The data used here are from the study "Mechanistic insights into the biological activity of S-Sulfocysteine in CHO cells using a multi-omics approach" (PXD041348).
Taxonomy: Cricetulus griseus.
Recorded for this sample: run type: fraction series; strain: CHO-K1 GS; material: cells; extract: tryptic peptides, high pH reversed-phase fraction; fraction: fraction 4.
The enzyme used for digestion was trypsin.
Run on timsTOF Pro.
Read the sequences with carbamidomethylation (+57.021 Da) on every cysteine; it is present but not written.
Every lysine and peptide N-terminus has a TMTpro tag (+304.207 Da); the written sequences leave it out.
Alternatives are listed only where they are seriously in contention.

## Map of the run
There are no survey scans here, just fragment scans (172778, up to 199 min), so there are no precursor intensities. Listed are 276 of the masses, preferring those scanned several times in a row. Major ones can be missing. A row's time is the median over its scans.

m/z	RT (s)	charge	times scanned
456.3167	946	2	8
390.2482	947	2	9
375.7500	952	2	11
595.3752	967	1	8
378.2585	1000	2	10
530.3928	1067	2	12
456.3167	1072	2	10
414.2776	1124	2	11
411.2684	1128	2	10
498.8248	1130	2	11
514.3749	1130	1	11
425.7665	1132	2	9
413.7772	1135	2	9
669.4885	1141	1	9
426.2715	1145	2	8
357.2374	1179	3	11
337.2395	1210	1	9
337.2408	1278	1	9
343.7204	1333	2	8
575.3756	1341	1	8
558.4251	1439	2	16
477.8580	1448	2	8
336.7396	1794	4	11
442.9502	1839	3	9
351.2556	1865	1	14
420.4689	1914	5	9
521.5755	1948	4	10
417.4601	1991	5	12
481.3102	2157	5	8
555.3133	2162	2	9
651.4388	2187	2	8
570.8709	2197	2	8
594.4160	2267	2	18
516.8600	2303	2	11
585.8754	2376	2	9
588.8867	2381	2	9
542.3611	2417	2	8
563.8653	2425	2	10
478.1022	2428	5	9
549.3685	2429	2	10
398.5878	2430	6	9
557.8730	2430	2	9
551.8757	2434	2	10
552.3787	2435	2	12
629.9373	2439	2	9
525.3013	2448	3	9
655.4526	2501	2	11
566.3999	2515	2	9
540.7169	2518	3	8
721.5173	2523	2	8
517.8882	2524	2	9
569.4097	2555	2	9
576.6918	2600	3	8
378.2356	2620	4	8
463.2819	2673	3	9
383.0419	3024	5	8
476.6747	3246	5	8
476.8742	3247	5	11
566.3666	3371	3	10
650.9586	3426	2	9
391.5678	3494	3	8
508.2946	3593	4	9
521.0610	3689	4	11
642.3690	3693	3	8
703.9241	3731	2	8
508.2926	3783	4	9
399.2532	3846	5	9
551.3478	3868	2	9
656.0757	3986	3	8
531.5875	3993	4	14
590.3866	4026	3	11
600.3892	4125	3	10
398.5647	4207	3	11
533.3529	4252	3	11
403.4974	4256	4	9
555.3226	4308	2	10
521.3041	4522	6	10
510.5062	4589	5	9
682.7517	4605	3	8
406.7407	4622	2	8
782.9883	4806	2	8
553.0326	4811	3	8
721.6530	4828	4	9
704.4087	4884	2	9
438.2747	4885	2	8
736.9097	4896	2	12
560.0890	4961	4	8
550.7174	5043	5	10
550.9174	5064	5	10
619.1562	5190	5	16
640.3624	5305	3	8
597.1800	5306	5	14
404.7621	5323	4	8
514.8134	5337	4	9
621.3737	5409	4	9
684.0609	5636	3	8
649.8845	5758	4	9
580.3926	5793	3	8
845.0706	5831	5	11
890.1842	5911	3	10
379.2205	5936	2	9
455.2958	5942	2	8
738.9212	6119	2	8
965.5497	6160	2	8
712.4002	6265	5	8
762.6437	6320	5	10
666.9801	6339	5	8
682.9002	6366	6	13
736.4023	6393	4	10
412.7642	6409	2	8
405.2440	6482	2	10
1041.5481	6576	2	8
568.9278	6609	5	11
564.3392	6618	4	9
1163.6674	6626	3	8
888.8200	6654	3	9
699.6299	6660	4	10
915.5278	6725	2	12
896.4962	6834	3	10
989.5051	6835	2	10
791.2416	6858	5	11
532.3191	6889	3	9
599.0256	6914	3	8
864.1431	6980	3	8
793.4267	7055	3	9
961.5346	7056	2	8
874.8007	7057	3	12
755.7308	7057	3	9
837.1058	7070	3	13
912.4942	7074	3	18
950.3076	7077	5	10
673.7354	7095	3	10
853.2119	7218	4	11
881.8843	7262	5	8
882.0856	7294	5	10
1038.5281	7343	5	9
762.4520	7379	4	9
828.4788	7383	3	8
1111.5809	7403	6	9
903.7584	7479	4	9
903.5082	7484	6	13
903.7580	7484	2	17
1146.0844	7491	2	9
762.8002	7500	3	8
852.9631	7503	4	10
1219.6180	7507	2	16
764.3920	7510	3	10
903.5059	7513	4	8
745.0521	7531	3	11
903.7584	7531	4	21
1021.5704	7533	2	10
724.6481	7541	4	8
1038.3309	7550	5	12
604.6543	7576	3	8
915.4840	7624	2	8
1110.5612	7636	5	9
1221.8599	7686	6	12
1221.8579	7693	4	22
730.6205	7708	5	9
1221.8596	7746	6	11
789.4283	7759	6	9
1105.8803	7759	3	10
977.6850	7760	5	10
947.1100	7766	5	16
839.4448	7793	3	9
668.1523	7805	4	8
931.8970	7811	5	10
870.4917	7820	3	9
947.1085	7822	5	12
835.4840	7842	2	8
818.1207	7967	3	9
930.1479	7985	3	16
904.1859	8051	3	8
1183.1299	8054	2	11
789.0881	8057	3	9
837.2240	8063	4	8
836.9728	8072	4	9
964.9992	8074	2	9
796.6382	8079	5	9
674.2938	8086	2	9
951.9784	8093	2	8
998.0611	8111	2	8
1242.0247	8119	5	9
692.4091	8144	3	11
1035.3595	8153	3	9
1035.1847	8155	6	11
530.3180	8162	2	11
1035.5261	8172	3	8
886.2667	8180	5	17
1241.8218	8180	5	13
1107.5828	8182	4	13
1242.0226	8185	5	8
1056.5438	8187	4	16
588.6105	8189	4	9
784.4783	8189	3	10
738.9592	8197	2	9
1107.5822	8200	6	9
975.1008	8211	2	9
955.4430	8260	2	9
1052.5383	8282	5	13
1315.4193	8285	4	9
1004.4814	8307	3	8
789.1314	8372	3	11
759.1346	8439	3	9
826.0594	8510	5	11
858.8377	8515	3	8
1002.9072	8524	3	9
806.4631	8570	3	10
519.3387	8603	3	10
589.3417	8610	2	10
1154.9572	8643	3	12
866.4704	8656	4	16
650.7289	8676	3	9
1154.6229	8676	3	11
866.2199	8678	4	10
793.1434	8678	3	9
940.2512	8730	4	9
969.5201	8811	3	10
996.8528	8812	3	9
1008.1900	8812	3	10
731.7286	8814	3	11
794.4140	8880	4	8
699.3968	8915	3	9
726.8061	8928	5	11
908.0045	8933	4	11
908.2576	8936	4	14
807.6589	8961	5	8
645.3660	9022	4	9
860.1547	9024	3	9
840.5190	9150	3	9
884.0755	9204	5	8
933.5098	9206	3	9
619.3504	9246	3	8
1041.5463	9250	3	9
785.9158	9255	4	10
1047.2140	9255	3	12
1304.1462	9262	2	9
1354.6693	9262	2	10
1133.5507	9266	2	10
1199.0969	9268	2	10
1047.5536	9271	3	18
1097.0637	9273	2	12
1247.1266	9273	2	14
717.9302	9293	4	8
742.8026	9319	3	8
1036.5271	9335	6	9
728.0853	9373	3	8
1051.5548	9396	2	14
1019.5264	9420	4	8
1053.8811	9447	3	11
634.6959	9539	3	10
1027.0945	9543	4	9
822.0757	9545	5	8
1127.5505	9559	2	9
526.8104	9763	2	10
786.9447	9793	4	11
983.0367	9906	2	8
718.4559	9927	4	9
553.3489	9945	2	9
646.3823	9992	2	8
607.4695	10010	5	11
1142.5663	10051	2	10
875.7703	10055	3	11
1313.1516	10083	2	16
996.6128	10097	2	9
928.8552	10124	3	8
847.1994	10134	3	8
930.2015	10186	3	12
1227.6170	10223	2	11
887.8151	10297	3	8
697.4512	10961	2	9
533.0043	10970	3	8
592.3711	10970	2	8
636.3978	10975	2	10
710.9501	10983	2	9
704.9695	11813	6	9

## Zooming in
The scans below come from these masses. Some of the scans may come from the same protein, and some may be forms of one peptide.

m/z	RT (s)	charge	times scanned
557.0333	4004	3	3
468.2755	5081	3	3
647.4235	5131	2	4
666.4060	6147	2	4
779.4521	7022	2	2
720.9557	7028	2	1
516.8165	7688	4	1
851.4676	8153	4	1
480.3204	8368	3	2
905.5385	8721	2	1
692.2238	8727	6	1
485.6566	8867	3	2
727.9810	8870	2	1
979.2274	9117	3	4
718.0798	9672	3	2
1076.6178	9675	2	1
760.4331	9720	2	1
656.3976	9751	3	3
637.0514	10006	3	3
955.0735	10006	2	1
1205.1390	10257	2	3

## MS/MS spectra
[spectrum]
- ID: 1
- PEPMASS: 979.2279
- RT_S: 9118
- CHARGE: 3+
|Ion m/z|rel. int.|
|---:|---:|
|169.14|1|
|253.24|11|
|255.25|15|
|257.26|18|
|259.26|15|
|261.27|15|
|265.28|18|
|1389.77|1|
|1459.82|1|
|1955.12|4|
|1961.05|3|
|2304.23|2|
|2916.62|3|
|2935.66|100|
Top candidate: ITLPVDFVTADKFDENAK
Posterior probability: 60%
Other candidates: something unlisted, probability 40%
Fragment annotation: y7 1459.82; y15 2304.23; precursor 2935.66

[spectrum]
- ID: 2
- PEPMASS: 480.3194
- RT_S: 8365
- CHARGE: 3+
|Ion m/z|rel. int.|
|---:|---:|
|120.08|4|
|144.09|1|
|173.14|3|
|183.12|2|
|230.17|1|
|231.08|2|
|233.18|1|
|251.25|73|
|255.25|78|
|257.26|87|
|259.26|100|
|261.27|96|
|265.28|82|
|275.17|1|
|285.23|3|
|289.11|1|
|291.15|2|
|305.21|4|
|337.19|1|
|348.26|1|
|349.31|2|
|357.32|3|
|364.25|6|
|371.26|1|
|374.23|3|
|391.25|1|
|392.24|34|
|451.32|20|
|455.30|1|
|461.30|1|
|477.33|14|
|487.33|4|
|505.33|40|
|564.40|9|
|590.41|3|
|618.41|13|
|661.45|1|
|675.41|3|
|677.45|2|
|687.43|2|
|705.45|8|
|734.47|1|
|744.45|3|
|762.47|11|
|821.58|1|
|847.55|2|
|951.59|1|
Top candidate: SLLSGLLK
Posterior probability: 99%
Other candidates: none
Fragment annotation: y1 451.32; y2 564.40; b1 392.24; b2 505.33; b3 618.41; b4 705.45; b5 762.47; b4-H2O 687.43; b5-H2O 744.45; a1 364.25; a2 477.33; a3 590.41; a4 677.45; a5 734.47; intact tag 305.21

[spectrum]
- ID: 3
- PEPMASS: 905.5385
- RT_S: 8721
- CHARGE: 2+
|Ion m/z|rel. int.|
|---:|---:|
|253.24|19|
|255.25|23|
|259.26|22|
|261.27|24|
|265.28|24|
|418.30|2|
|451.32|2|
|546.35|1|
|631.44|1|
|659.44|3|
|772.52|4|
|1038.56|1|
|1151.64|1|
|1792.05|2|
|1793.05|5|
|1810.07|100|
Top candidate: IQLINNMLDK
Posterior probability: 90%
Other candidates: none
Fragment annotation: y1 451.32; y6 1038.56; y7 1151.64; b1 418.30; b2 546.35; b3 659.44; b4 772.52; a3 631.44; precursor 1810.07

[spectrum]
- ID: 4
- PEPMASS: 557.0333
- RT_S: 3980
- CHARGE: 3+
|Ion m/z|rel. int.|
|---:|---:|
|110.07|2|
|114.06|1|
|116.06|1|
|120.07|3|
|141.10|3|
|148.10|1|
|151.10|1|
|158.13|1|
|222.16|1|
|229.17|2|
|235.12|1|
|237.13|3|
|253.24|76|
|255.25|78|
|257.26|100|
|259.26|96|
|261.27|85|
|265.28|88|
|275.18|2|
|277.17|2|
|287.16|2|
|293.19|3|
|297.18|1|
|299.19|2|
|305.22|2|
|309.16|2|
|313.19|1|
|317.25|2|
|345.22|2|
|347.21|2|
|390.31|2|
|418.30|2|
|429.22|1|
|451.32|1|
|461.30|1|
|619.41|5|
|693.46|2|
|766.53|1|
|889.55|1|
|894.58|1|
Top candidate: IKAEPAK
Posterior probability: 85%
Other candidates: something unlisted, probability 15%
Fragment annotation: y1 451.32; y3 619.41; b1 418.30; a1 390.31; intact tag 305.22

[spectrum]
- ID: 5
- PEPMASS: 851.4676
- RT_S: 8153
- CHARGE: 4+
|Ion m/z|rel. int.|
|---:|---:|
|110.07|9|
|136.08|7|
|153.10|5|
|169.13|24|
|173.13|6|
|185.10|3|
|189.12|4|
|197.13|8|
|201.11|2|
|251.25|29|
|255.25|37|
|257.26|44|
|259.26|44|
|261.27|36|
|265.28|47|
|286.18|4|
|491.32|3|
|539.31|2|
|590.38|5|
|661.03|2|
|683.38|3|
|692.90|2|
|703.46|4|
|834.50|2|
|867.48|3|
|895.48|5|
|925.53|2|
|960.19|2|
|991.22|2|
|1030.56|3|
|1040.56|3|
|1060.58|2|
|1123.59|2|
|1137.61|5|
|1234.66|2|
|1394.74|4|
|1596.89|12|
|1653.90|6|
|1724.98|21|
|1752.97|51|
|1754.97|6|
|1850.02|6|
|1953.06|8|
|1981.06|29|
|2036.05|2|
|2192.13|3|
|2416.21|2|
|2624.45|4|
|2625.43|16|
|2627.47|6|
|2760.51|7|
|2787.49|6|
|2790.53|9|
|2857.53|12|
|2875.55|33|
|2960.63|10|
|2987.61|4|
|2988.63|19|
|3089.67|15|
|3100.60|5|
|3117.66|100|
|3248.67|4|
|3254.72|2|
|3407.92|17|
Top candidate: SVVLMSHLGRPDGVPMPDKYSLEPVA
Posterior probability: 99%
Other candidates: none
Fragment annotation: y2 189.12; y3 286.18; b2 491.32; b3 590.38; b4 703.46; b5 834.50; b10 2+ 692.90; b12 1596.89; b13 1653.90; b14 1752.97; b15 1850.02; b15 2+ 925.53; b16 1981.06; b16 3+ 661.03; b19 2625.43; b20 2+ 1394.74; b21 2875.55; b22 2988.63; b23 3117.66; y14-NH3 2+ 895.48; b17-H2O 2+ 1030.56; b21-H2O 2857.53; b23-NH3 3100.60; a14 1724.98; a16 1953.06; a22 2960.63; a23 3089.67; imm(H) 110.07; imm(Y) 136.08

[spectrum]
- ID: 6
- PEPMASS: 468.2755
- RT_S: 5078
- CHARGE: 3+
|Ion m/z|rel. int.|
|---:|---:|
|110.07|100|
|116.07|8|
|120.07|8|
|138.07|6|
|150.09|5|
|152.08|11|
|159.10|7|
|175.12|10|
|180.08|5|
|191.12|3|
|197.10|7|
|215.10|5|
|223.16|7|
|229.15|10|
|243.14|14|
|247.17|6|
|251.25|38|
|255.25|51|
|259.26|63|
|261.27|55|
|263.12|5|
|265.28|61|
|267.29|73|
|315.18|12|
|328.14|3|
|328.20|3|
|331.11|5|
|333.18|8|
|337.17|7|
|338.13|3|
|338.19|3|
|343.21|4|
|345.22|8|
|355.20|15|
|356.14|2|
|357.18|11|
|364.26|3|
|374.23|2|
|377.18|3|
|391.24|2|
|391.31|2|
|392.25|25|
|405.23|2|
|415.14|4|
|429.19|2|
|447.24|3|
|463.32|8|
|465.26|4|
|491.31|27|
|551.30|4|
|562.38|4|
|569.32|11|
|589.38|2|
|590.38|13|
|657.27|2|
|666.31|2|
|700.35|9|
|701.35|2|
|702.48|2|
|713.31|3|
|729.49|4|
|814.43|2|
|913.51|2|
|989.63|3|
Top candidate: SVVLMSHLGR
Posterior probability: 99%
Other candidates: none
Fragment annotation: y1 175.12; y3 345.22; y5 569.32; y6 700.35; b1 392.25; b2 491.31; b3 590.38; y3-NH3 328.20; y4-NH3 465.26; y5-H2O 551.30; a1 364.26; a2 463.32; a3 562.38; internal MSH 356.14; imm(H) 110.07

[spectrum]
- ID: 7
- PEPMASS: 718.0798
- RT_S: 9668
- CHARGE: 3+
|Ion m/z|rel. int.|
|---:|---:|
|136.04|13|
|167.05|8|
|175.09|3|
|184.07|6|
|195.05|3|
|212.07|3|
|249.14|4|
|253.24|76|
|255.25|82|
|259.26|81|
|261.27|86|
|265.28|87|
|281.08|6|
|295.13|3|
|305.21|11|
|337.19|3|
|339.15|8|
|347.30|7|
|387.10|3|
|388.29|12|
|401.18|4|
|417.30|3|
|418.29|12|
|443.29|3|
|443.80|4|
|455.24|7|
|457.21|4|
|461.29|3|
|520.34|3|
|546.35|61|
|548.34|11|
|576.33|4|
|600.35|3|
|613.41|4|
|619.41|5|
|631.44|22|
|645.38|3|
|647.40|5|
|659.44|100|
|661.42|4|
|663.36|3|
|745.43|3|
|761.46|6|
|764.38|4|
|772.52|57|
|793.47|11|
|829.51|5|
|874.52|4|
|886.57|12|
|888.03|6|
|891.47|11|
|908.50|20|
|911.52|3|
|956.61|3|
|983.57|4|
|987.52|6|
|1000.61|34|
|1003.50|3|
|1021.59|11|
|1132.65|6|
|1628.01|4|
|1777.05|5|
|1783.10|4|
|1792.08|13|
Compared with scan 3, the neutral mass is about 342.16 Da heavier. Shared peaks include that scan's b1, b2, b3 and b4. Shifted by that mass: that scan's y1 to 793.47 (y4 here).
Top candidate: IQLINNMLDKVNE
Posterior probability: 99%
Other candidates: none
Fragment annotation: y4 793.47; y5 908.50; y6 1021.59; b1 418.29; b2 546.35; b3 659.44; b4 772.52; b5 886.57; b6 1000.61; b10 1792.08; y5-NH3 891.47; b6-NH3 983.57; b10-NH3 2+ 888.03; a3 631.44; internal DKV 647.40; internal LDK 661.42; intact tag 305.21

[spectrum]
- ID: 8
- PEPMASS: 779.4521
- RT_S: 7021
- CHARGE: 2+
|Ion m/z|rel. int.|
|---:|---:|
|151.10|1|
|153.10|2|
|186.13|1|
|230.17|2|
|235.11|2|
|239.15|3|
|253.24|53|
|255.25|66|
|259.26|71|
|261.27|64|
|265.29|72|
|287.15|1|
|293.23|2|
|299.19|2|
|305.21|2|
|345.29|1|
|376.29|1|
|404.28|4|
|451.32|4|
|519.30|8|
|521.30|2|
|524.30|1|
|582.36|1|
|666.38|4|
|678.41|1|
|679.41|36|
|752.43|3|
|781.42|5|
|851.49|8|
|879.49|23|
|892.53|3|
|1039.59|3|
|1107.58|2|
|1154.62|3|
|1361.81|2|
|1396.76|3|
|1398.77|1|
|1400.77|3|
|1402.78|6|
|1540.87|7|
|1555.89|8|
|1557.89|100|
Top candidate: VDFNVPMK
Posterior probability: 99%
Other candidates: none
Fragment annotation: y1 451.32; y2 582.36; y3 679.41; y5 892.53; y6 1039.59; y7 1154.62; b1 404.28; b2 519.30; b3 666.38; b5 879.49; b7 1107.58; a1 376.29; a5 851.49; precursor 1557.89; intact tag 305.21

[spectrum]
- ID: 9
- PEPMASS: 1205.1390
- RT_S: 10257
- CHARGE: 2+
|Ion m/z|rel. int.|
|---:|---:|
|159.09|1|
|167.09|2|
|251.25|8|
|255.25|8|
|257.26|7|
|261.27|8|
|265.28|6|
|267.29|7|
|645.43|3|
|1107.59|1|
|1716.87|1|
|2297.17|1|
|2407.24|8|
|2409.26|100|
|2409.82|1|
Top candidate: QIVWNGPVGVFEWEAFAR
Posterior probability: 60%
Other candidates: something unlisted, probability 40%
Fragment annotation: b3 645.43; precursor 2409.26; imm(W) 159.09

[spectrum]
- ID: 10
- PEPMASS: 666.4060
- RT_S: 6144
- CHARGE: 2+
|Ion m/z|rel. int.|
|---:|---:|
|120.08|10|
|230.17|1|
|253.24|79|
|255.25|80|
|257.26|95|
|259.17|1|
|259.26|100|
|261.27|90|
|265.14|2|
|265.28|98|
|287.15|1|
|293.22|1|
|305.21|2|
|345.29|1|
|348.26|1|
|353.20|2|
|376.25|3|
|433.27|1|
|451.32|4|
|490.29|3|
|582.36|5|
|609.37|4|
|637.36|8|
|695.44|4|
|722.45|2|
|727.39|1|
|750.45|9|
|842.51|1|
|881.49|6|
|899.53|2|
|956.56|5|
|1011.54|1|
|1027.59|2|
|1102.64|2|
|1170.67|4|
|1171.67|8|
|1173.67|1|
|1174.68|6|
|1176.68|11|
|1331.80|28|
Top candidate: AGGFLMK
Posterior probability: 90%
Other candidates: none
Fragment annotation: y1 451.32; y2 582.36; y3 695.44; y4 842.51; y5 899.53; y6 956.56; b1 376.25; b2 433.27; b3 490.29; b4 637.36; b5 750.45; b6 881.49; a1 348.26; a4 609.37; a5 722.45; precursor 1331.80; imm(F) 120.08; intact tag 305.21

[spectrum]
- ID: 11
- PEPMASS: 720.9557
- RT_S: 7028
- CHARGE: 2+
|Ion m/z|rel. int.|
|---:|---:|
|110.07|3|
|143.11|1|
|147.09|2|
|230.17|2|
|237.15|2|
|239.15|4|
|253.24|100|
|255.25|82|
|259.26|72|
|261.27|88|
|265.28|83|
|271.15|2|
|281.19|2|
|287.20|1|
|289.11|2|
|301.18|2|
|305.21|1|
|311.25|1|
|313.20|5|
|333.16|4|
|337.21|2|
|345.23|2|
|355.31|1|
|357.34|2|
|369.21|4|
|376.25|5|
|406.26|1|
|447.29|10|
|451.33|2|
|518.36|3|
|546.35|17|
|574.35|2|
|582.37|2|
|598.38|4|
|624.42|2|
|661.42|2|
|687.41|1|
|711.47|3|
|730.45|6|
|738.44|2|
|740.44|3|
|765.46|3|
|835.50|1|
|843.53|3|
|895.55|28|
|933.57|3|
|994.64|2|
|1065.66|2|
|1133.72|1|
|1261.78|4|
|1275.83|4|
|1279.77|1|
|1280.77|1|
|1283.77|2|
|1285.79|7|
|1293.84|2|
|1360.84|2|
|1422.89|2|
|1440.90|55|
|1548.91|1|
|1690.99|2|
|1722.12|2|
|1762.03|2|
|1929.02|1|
Top candidate: AAVPSIKF
Posterior probability: 80%
Other candidates: something unlisted, probability 20%
Fragment annotation: y2 598.38; y3 711.47; y5 895.55; y6 994.64; y7 1065.66; b1 376.25; b2 447.29; b3 546.35; b5 730.45; b6 843.53; b7 1275.83; a3 518.36; precursor 1440.90; intact tag 305.21

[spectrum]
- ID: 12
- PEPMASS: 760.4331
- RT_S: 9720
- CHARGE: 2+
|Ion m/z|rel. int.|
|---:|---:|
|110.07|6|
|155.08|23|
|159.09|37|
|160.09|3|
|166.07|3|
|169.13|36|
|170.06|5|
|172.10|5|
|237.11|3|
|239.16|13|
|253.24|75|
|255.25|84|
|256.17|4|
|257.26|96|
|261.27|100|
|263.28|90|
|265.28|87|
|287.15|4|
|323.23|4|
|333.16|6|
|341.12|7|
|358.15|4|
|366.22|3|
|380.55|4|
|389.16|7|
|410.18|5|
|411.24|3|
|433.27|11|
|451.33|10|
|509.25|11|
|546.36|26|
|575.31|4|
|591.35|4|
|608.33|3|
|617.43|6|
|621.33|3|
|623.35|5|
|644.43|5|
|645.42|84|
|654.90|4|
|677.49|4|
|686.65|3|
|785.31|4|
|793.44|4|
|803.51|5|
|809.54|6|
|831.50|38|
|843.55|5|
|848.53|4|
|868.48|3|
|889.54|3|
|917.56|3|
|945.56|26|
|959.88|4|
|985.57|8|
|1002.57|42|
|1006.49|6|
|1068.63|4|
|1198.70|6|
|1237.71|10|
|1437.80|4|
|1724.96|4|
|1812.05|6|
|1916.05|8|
Top candidate: QIVWNGPVGVF
Posterior probability: 99%
Other candidates: none
Fragment annotation: y6 575.31; b1 433.27; b2 546.36; b3 645.42; b4 831.50; b5 945.56; b6 1002.57; b8 1198.70; b9-H2O 1237.71; a3 617.43; a4 803.51; internal VGV 256.17; imm(W) 159.09

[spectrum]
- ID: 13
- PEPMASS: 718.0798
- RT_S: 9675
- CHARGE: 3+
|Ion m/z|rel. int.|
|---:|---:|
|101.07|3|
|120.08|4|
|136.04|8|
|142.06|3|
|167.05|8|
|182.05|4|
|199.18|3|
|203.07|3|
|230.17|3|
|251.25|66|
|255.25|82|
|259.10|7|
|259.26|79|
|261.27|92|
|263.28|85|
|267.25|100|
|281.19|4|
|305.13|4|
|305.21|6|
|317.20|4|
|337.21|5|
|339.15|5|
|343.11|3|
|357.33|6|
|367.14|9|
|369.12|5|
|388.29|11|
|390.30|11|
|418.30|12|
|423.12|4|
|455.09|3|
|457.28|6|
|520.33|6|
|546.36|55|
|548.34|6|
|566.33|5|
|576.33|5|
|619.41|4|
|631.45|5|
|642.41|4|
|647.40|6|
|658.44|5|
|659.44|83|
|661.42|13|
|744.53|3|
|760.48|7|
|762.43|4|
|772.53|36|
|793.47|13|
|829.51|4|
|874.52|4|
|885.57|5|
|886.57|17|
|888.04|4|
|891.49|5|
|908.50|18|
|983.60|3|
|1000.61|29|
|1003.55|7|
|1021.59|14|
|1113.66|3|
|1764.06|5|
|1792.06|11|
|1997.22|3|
The same precursor as scan 7 and at about the same time. Recurring here: scan 7's b3, b4, b5, b6, b10, y4, y5 and y6.
Top candidate: IQLINNMLDKVNE
Posterior probability: 99%
Other candidates: none
Fragment annotation: y4 793.47; y5 908.50; y6 1021.59; b1 418.30; b2 546.36; b3 659.44; b4 772.53; b5 886.57; b6 1000.61; b10 1792.06; b3-NH3 642.41; a1 390.30; a3 631.45; a4 744.53; a10 1764.06; internal DKV 647.40; internal LDK 661.42; imm(Q) 101.07

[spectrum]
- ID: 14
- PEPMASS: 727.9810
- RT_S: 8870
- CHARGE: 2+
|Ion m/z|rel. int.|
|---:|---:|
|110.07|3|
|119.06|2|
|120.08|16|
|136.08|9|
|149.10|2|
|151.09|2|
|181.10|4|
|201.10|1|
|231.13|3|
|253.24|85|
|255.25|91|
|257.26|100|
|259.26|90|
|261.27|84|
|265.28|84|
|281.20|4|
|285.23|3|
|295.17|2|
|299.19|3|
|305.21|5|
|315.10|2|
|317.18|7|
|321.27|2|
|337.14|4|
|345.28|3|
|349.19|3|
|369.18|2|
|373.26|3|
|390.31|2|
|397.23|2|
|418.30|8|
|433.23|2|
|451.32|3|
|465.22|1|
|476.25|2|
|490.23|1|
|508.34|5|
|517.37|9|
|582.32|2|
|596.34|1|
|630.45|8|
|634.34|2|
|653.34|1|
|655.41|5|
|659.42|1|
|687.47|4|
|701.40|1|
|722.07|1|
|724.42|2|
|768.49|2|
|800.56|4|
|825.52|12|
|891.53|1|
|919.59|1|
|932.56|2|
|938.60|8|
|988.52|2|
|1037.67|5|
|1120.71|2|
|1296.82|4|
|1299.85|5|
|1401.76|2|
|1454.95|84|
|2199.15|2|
Top candidate: IVIGLFGK
Posterior probability: 90%
Other candidates: none
Fragment annotation: y1 451.32; y2 508.34; y3 655.41; y4 768.49; y5 825.52; y6 938.60; y7 1037.67; b1 418.30; b2 517.37; b3 630.45; b4 687.47; b5 800.56; a1 390.31; precursor 1454.95; imm(F) 120.08; intact tag 305.21

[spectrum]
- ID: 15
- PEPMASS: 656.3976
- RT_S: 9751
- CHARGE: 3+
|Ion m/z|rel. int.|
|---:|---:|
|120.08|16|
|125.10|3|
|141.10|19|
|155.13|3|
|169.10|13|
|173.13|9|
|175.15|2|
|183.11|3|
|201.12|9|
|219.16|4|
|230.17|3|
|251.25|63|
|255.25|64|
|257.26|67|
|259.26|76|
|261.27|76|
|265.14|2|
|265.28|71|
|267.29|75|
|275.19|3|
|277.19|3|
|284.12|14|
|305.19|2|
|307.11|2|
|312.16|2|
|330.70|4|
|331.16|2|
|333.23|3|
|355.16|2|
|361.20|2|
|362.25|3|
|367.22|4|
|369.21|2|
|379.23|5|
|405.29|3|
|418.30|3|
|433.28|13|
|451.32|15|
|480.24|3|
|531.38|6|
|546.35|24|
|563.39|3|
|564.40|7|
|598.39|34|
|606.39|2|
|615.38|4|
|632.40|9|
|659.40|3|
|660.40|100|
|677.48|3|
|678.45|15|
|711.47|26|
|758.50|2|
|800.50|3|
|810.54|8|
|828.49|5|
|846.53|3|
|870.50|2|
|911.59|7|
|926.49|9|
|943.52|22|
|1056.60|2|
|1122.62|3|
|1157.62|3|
Top candidate: GALNPADITVLFK
Posterior probability: 99%
Other candidates: none
Fragment annotation: y1 451.32; y2 598.39; y3 711.47; y4 810.54; y5 911.59; b2 433.28; b3 546.35; b4 660.40; b6 828.49; b7 943.52; b8 1056.60; b7-NH3 926.49; a4 632.40; a6 800.50; internal PAD 284.12; imm(F) 120.08

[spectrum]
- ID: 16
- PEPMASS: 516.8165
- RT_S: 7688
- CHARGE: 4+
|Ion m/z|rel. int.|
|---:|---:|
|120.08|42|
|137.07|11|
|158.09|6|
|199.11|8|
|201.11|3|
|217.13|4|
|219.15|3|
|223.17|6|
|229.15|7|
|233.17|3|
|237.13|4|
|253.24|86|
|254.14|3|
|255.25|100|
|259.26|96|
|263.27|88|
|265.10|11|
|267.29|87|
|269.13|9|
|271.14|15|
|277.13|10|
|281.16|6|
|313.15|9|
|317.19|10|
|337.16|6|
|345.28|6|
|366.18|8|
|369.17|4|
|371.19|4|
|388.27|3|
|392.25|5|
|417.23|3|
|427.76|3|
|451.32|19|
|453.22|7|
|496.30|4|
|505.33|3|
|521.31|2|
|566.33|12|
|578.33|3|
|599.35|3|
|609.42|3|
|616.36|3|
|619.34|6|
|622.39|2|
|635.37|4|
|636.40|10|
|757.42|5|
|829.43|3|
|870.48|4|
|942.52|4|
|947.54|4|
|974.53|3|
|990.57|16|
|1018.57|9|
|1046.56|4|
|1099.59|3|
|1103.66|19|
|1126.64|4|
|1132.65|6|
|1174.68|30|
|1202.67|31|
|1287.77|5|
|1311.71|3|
Top candidate: SPERPFLAILGGAK
Posterior probability: 65%
Other candidates: something unlisted, probability 35%
Fragment annotation: y1 451.32; y4 636.40; b1 392.25; b6 1018.57; b7 2+ 566.33; b8 1202.67; y2-NH3 505.33; b4-NH3 757.42; a6 990.57; imm(F) 120.08

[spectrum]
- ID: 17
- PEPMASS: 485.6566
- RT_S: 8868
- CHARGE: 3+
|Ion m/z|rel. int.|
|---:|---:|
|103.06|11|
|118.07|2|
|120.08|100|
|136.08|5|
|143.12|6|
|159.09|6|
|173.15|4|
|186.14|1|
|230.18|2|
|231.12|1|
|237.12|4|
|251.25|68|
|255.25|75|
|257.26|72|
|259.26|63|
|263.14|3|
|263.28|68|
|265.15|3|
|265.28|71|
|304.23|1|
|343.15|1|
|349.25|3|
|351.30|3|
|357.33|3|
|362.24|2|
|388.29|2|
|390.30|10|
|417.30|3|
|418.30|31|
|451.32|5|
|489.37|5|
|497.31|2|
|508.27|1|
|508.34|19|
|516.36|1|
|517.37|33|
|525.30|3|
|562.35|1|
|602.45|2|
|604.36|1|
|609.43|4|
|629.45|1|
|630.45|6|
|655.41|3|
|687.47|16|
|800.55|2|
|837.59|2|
The same neutral mass as scan 14, in a different charge state and at about the same time. The peaks in common include scan 14's b1, b2, b3, b4, b5, y1, y2 and y3.
Top candidate: IVIGLFGK
Posterior probability: 99%
Other candidates: none
Fragment annotation: y1 451.32; y2 508.34; y3 655.41; b1 418.30; b2 517.37; b3 630.45; b4 687.47; b5 800.55; a1 390.30; a2 489.37; a3 602.45; imm(F) 120.08

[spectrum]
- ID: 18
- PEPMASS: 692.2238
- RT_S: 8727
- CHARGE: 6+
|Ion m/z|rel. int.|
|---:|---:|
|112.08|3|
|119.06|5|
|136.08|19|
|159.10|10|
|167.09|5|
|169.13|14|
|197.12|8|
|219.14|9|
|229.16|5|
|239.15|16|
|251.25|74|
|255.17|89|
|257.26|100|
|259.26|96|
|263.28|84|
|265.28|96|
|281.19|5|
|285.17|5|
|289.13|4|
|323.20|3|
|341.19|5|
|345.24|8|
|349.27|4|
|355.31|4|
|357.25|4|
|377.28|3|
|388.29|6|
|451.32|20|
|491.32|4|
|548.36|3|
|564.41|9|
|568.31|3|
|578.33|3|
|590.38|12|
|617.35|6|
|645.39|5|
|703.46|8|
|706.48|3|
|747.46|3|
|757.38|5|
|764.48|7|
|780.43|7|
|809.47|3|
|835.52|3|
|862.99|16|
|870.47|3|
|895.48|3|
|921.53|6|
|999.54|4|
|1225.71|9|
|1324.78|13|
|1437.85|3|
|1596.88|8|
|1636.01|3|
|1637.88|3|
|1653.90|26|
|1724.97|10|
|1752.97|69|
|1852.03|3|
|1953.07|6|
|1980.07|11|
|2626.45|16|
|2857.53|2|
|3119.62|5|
Relative to scan 5, this peptide measures about 745.46 Da heavier. Shared peaks include scan 5's b2, b3, b4, b12, b13 and b14.
Top candidate: SVVLMSHLGRPDGVPMPDKYSLEPVAAELK
Posterior probability: 90%
Other candidates: none
Fragment annotation: y1 451.32; y2 564.41; y4 764.48; y5 835.52; b2 491.32; b3 590.38; b4 703.46; b6 921.53; b12 1596.88; b13 1653.90; b14 1752.97; b15 3+ 617.35; y4-NH3 747.46; b21-H2O 2857.53; a14 1724.97; internal PDK 645.39; internal PDKYS 895.48; imm(Y) 136.08

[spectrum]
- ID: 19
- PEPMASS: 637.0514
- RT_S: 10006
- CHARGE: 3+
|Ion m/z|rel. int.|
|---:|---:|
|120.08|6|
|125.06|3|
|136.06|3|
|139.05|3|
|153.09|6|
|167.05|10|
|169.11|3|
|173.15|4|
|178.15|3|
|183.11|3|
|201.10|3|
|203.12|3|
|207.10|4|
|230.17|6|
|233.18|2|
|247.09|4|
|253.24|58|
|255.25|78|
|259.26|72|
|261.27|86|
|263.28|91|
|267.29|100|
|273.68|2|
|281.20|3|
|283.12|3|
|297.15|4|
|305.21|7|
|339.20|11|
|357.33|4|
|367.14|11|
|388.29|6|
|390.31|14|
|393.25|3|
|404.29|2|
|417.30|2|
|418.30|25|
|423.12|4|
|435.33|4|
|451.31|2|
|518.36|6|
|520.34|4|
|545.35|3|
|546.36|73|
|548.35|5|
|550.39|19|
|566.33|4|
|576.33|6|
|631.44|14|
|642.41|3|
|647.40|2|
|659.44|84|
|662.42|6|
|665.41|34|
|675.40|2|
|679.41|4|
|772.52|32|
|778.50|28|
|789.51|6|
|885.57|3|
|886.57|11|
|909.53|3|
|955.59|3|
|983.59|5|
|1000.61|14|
Against scan 3, this peptide measures about 99.07 Da heavier. The peaks in common include that scan's b1, b2, b3 and b4. Shifted by that mass: scan 3's y1 to 550.39 (y2 here).
Top candidate: IQLINNMLDKV
Posterior probability: 99%
Other candidates: none
Fragment annotation: y2 550.39; y3 665.41; y4 778.50; y5 909.53; b1 418.30; b2 546.36; b3 659.44; b4 772.52; b5 886.57; b6 1000.61; y3-H2O 647.40; b3-NH3 642.41; b6-NH3 983.59; a1 390.31; a2 518.36; a3 631.44; intact tag 305.21

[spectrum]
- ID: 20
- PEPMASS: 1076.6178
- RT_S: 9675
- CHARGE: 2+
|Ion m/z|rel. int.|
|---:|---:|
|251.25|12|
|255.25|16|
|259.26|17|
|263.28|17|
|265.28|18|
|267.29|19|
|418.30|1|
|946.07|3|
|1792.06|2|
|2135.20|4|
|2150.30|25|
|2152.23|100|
Top candidate: IQLINNMLDKVNE
Posterior probability: 80%
Other candidates: something unlisted, probability 20%
Fragment annotation: b1 418.30; b10 1792.06; b11 2+ 946.07; precursor 2152.23

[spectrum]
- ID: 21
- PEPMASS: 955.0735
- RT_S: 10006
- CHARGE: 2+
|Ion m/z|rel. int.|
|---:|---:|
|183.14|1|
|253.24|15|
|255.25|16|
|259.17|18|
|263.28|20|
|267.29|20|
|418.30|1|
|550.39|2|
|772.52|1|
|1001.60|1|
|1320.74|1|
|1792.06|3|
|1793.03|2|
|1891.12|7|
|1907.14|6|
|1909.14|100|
Same neutral mass as scan 19, in a different charge state and at about the same time. Recurring here: that scan's b1, b4 and y2.
Top candidate: IQLINNMLDKV
Posterior probability: 90%
Other candidates: none
Fragment annotation: y2 550.39; b1 418.30; b4 772.52; b10 1792.06; precursor 1909.14

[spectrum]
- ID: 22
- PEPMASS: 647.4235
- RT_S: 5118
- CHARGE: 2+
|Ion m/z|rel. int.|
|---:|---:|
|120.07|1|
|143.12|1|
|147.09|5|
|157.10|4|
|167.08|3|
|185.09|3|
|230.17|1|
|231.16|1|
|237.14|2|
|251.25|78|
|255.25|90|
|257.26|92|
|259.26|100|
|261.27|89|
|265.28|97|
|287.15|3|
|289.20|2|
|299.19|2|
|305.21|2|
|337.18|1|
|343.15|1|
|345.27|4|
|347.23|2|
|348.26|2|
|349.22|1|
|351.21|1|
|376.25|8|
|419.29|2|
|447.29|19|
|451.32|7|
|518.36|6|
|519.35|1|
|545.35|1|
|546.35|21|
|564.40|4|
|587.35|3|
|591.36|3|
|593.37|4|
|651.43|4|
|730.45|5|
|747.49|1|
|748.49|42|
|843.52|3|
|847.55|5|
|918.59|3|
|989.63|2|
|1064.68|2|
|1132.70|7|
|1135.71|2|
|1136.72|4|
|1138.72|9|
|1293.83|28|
Top candidate: AAVPSIK
Posterior probability: 99%
Other candidates: none
Fragment annotation: y1 451.32; y2 564.40; y3 651.43; y4 748.49; y5 847.55; y6 918.59; b1 376.25; b2 447.29; b3 546.35; b6 843.52; a1 348.26; a2 419.29; a3 518.36; precursor 1293.83; intact tag 305.21

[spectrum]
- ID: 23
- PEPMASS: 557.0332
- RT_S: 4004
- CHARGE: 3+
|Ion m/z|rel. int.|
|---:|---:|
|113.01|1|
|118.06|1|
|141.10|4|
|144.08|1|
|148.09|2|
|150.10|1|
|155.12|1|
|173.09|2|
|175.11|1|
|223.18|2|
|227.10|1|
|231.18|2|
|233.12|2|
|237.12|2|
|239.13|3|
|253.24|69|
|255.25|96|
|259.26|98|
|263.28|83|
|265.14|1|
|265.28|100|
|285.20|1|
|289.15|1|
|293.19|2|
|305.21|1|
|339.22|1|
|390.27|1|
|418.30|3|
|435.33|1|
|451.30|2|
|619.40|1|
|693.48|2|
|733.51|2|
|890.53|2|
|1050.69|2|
Top candidate: IKAEPAK
Posterior probability: 85%
Other candidates: something unlisted, probability 15%
Fragment annotation: y3 619.40; b1 418.30; b4 1050.69; intact tag 305.21

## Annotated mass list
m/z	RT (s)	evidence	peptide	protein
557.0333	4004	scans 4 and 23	IKAEPAK	PGK1
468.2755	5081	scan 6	SVVLMSHLGR	PGK1
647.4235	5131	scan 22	AAVPSIK	PGK1
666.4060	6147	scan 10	AGGFLMK	PGK1
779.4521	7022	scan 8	VDFNVPMK	PGK1
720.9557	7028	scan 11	AAVPSIKF (uncertain)	PGK1, if the peptide is right
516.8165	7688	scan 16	SPERPFLAILGGAK (uncertain)	PGK1, if the peptide is right
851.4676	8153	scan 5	SVVLMSHLGRPDGVPMPDKYSLEPVA	PGK1
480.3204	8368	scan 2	SLLSGLLK	non-specific serine/threonine protein kinase (A0A8C2MBM5)
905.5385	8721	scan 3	IQLINNMLDK	PGK1
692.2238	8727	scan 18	SVVLMSHLGRPDGVPMPDKYSLEPVAAELK	PGK1
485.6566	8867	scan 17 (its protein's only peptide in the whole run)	IVIGLFGK	Ppic (rests on one peptide)
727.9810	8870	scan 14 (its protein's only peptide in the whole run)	IVIGLFGK	Ppic (rests on one peptide)
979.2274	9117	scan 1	ITLPVDFVTADKFDENAK (uncertain)	PGK1, if the peptide is right
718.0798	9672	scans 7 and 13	IQLINNMLDKVNE	PGK1
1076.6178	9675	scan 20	IQLINNMLDKVNE (uncertain)	PGK1, if the peptide is right
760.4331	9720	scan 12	QIVWNGPVGVF	PGK1
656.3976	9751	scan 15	GALNPADITVLFK	Negative elongation factor complex member C/D, Th1l (A0A8C2MF80)
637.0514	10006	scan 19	IQLINNMLDKV	PGK1
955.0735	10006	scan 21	IQLINNMLDKV	PGK1
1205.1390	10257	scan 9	QIVWNGPVGVFEWEAFAR (uncertain)	PGK1, if the peptide is right

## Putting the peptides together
- Scans 3, 4, 5, 6, 7, 8, 10, 12, 13, 18, 19, 21, 22 and 23: 11 peptides of Phosphoglycerate kinase 1 (PGK1, P50310). These scans cover residues 23-30, 42-48, 57-86, 140-146, 185-191, 221-233 and 333-343 of its 417 residues. Scans 1, 9, 11, 16 and 20 may belong here too.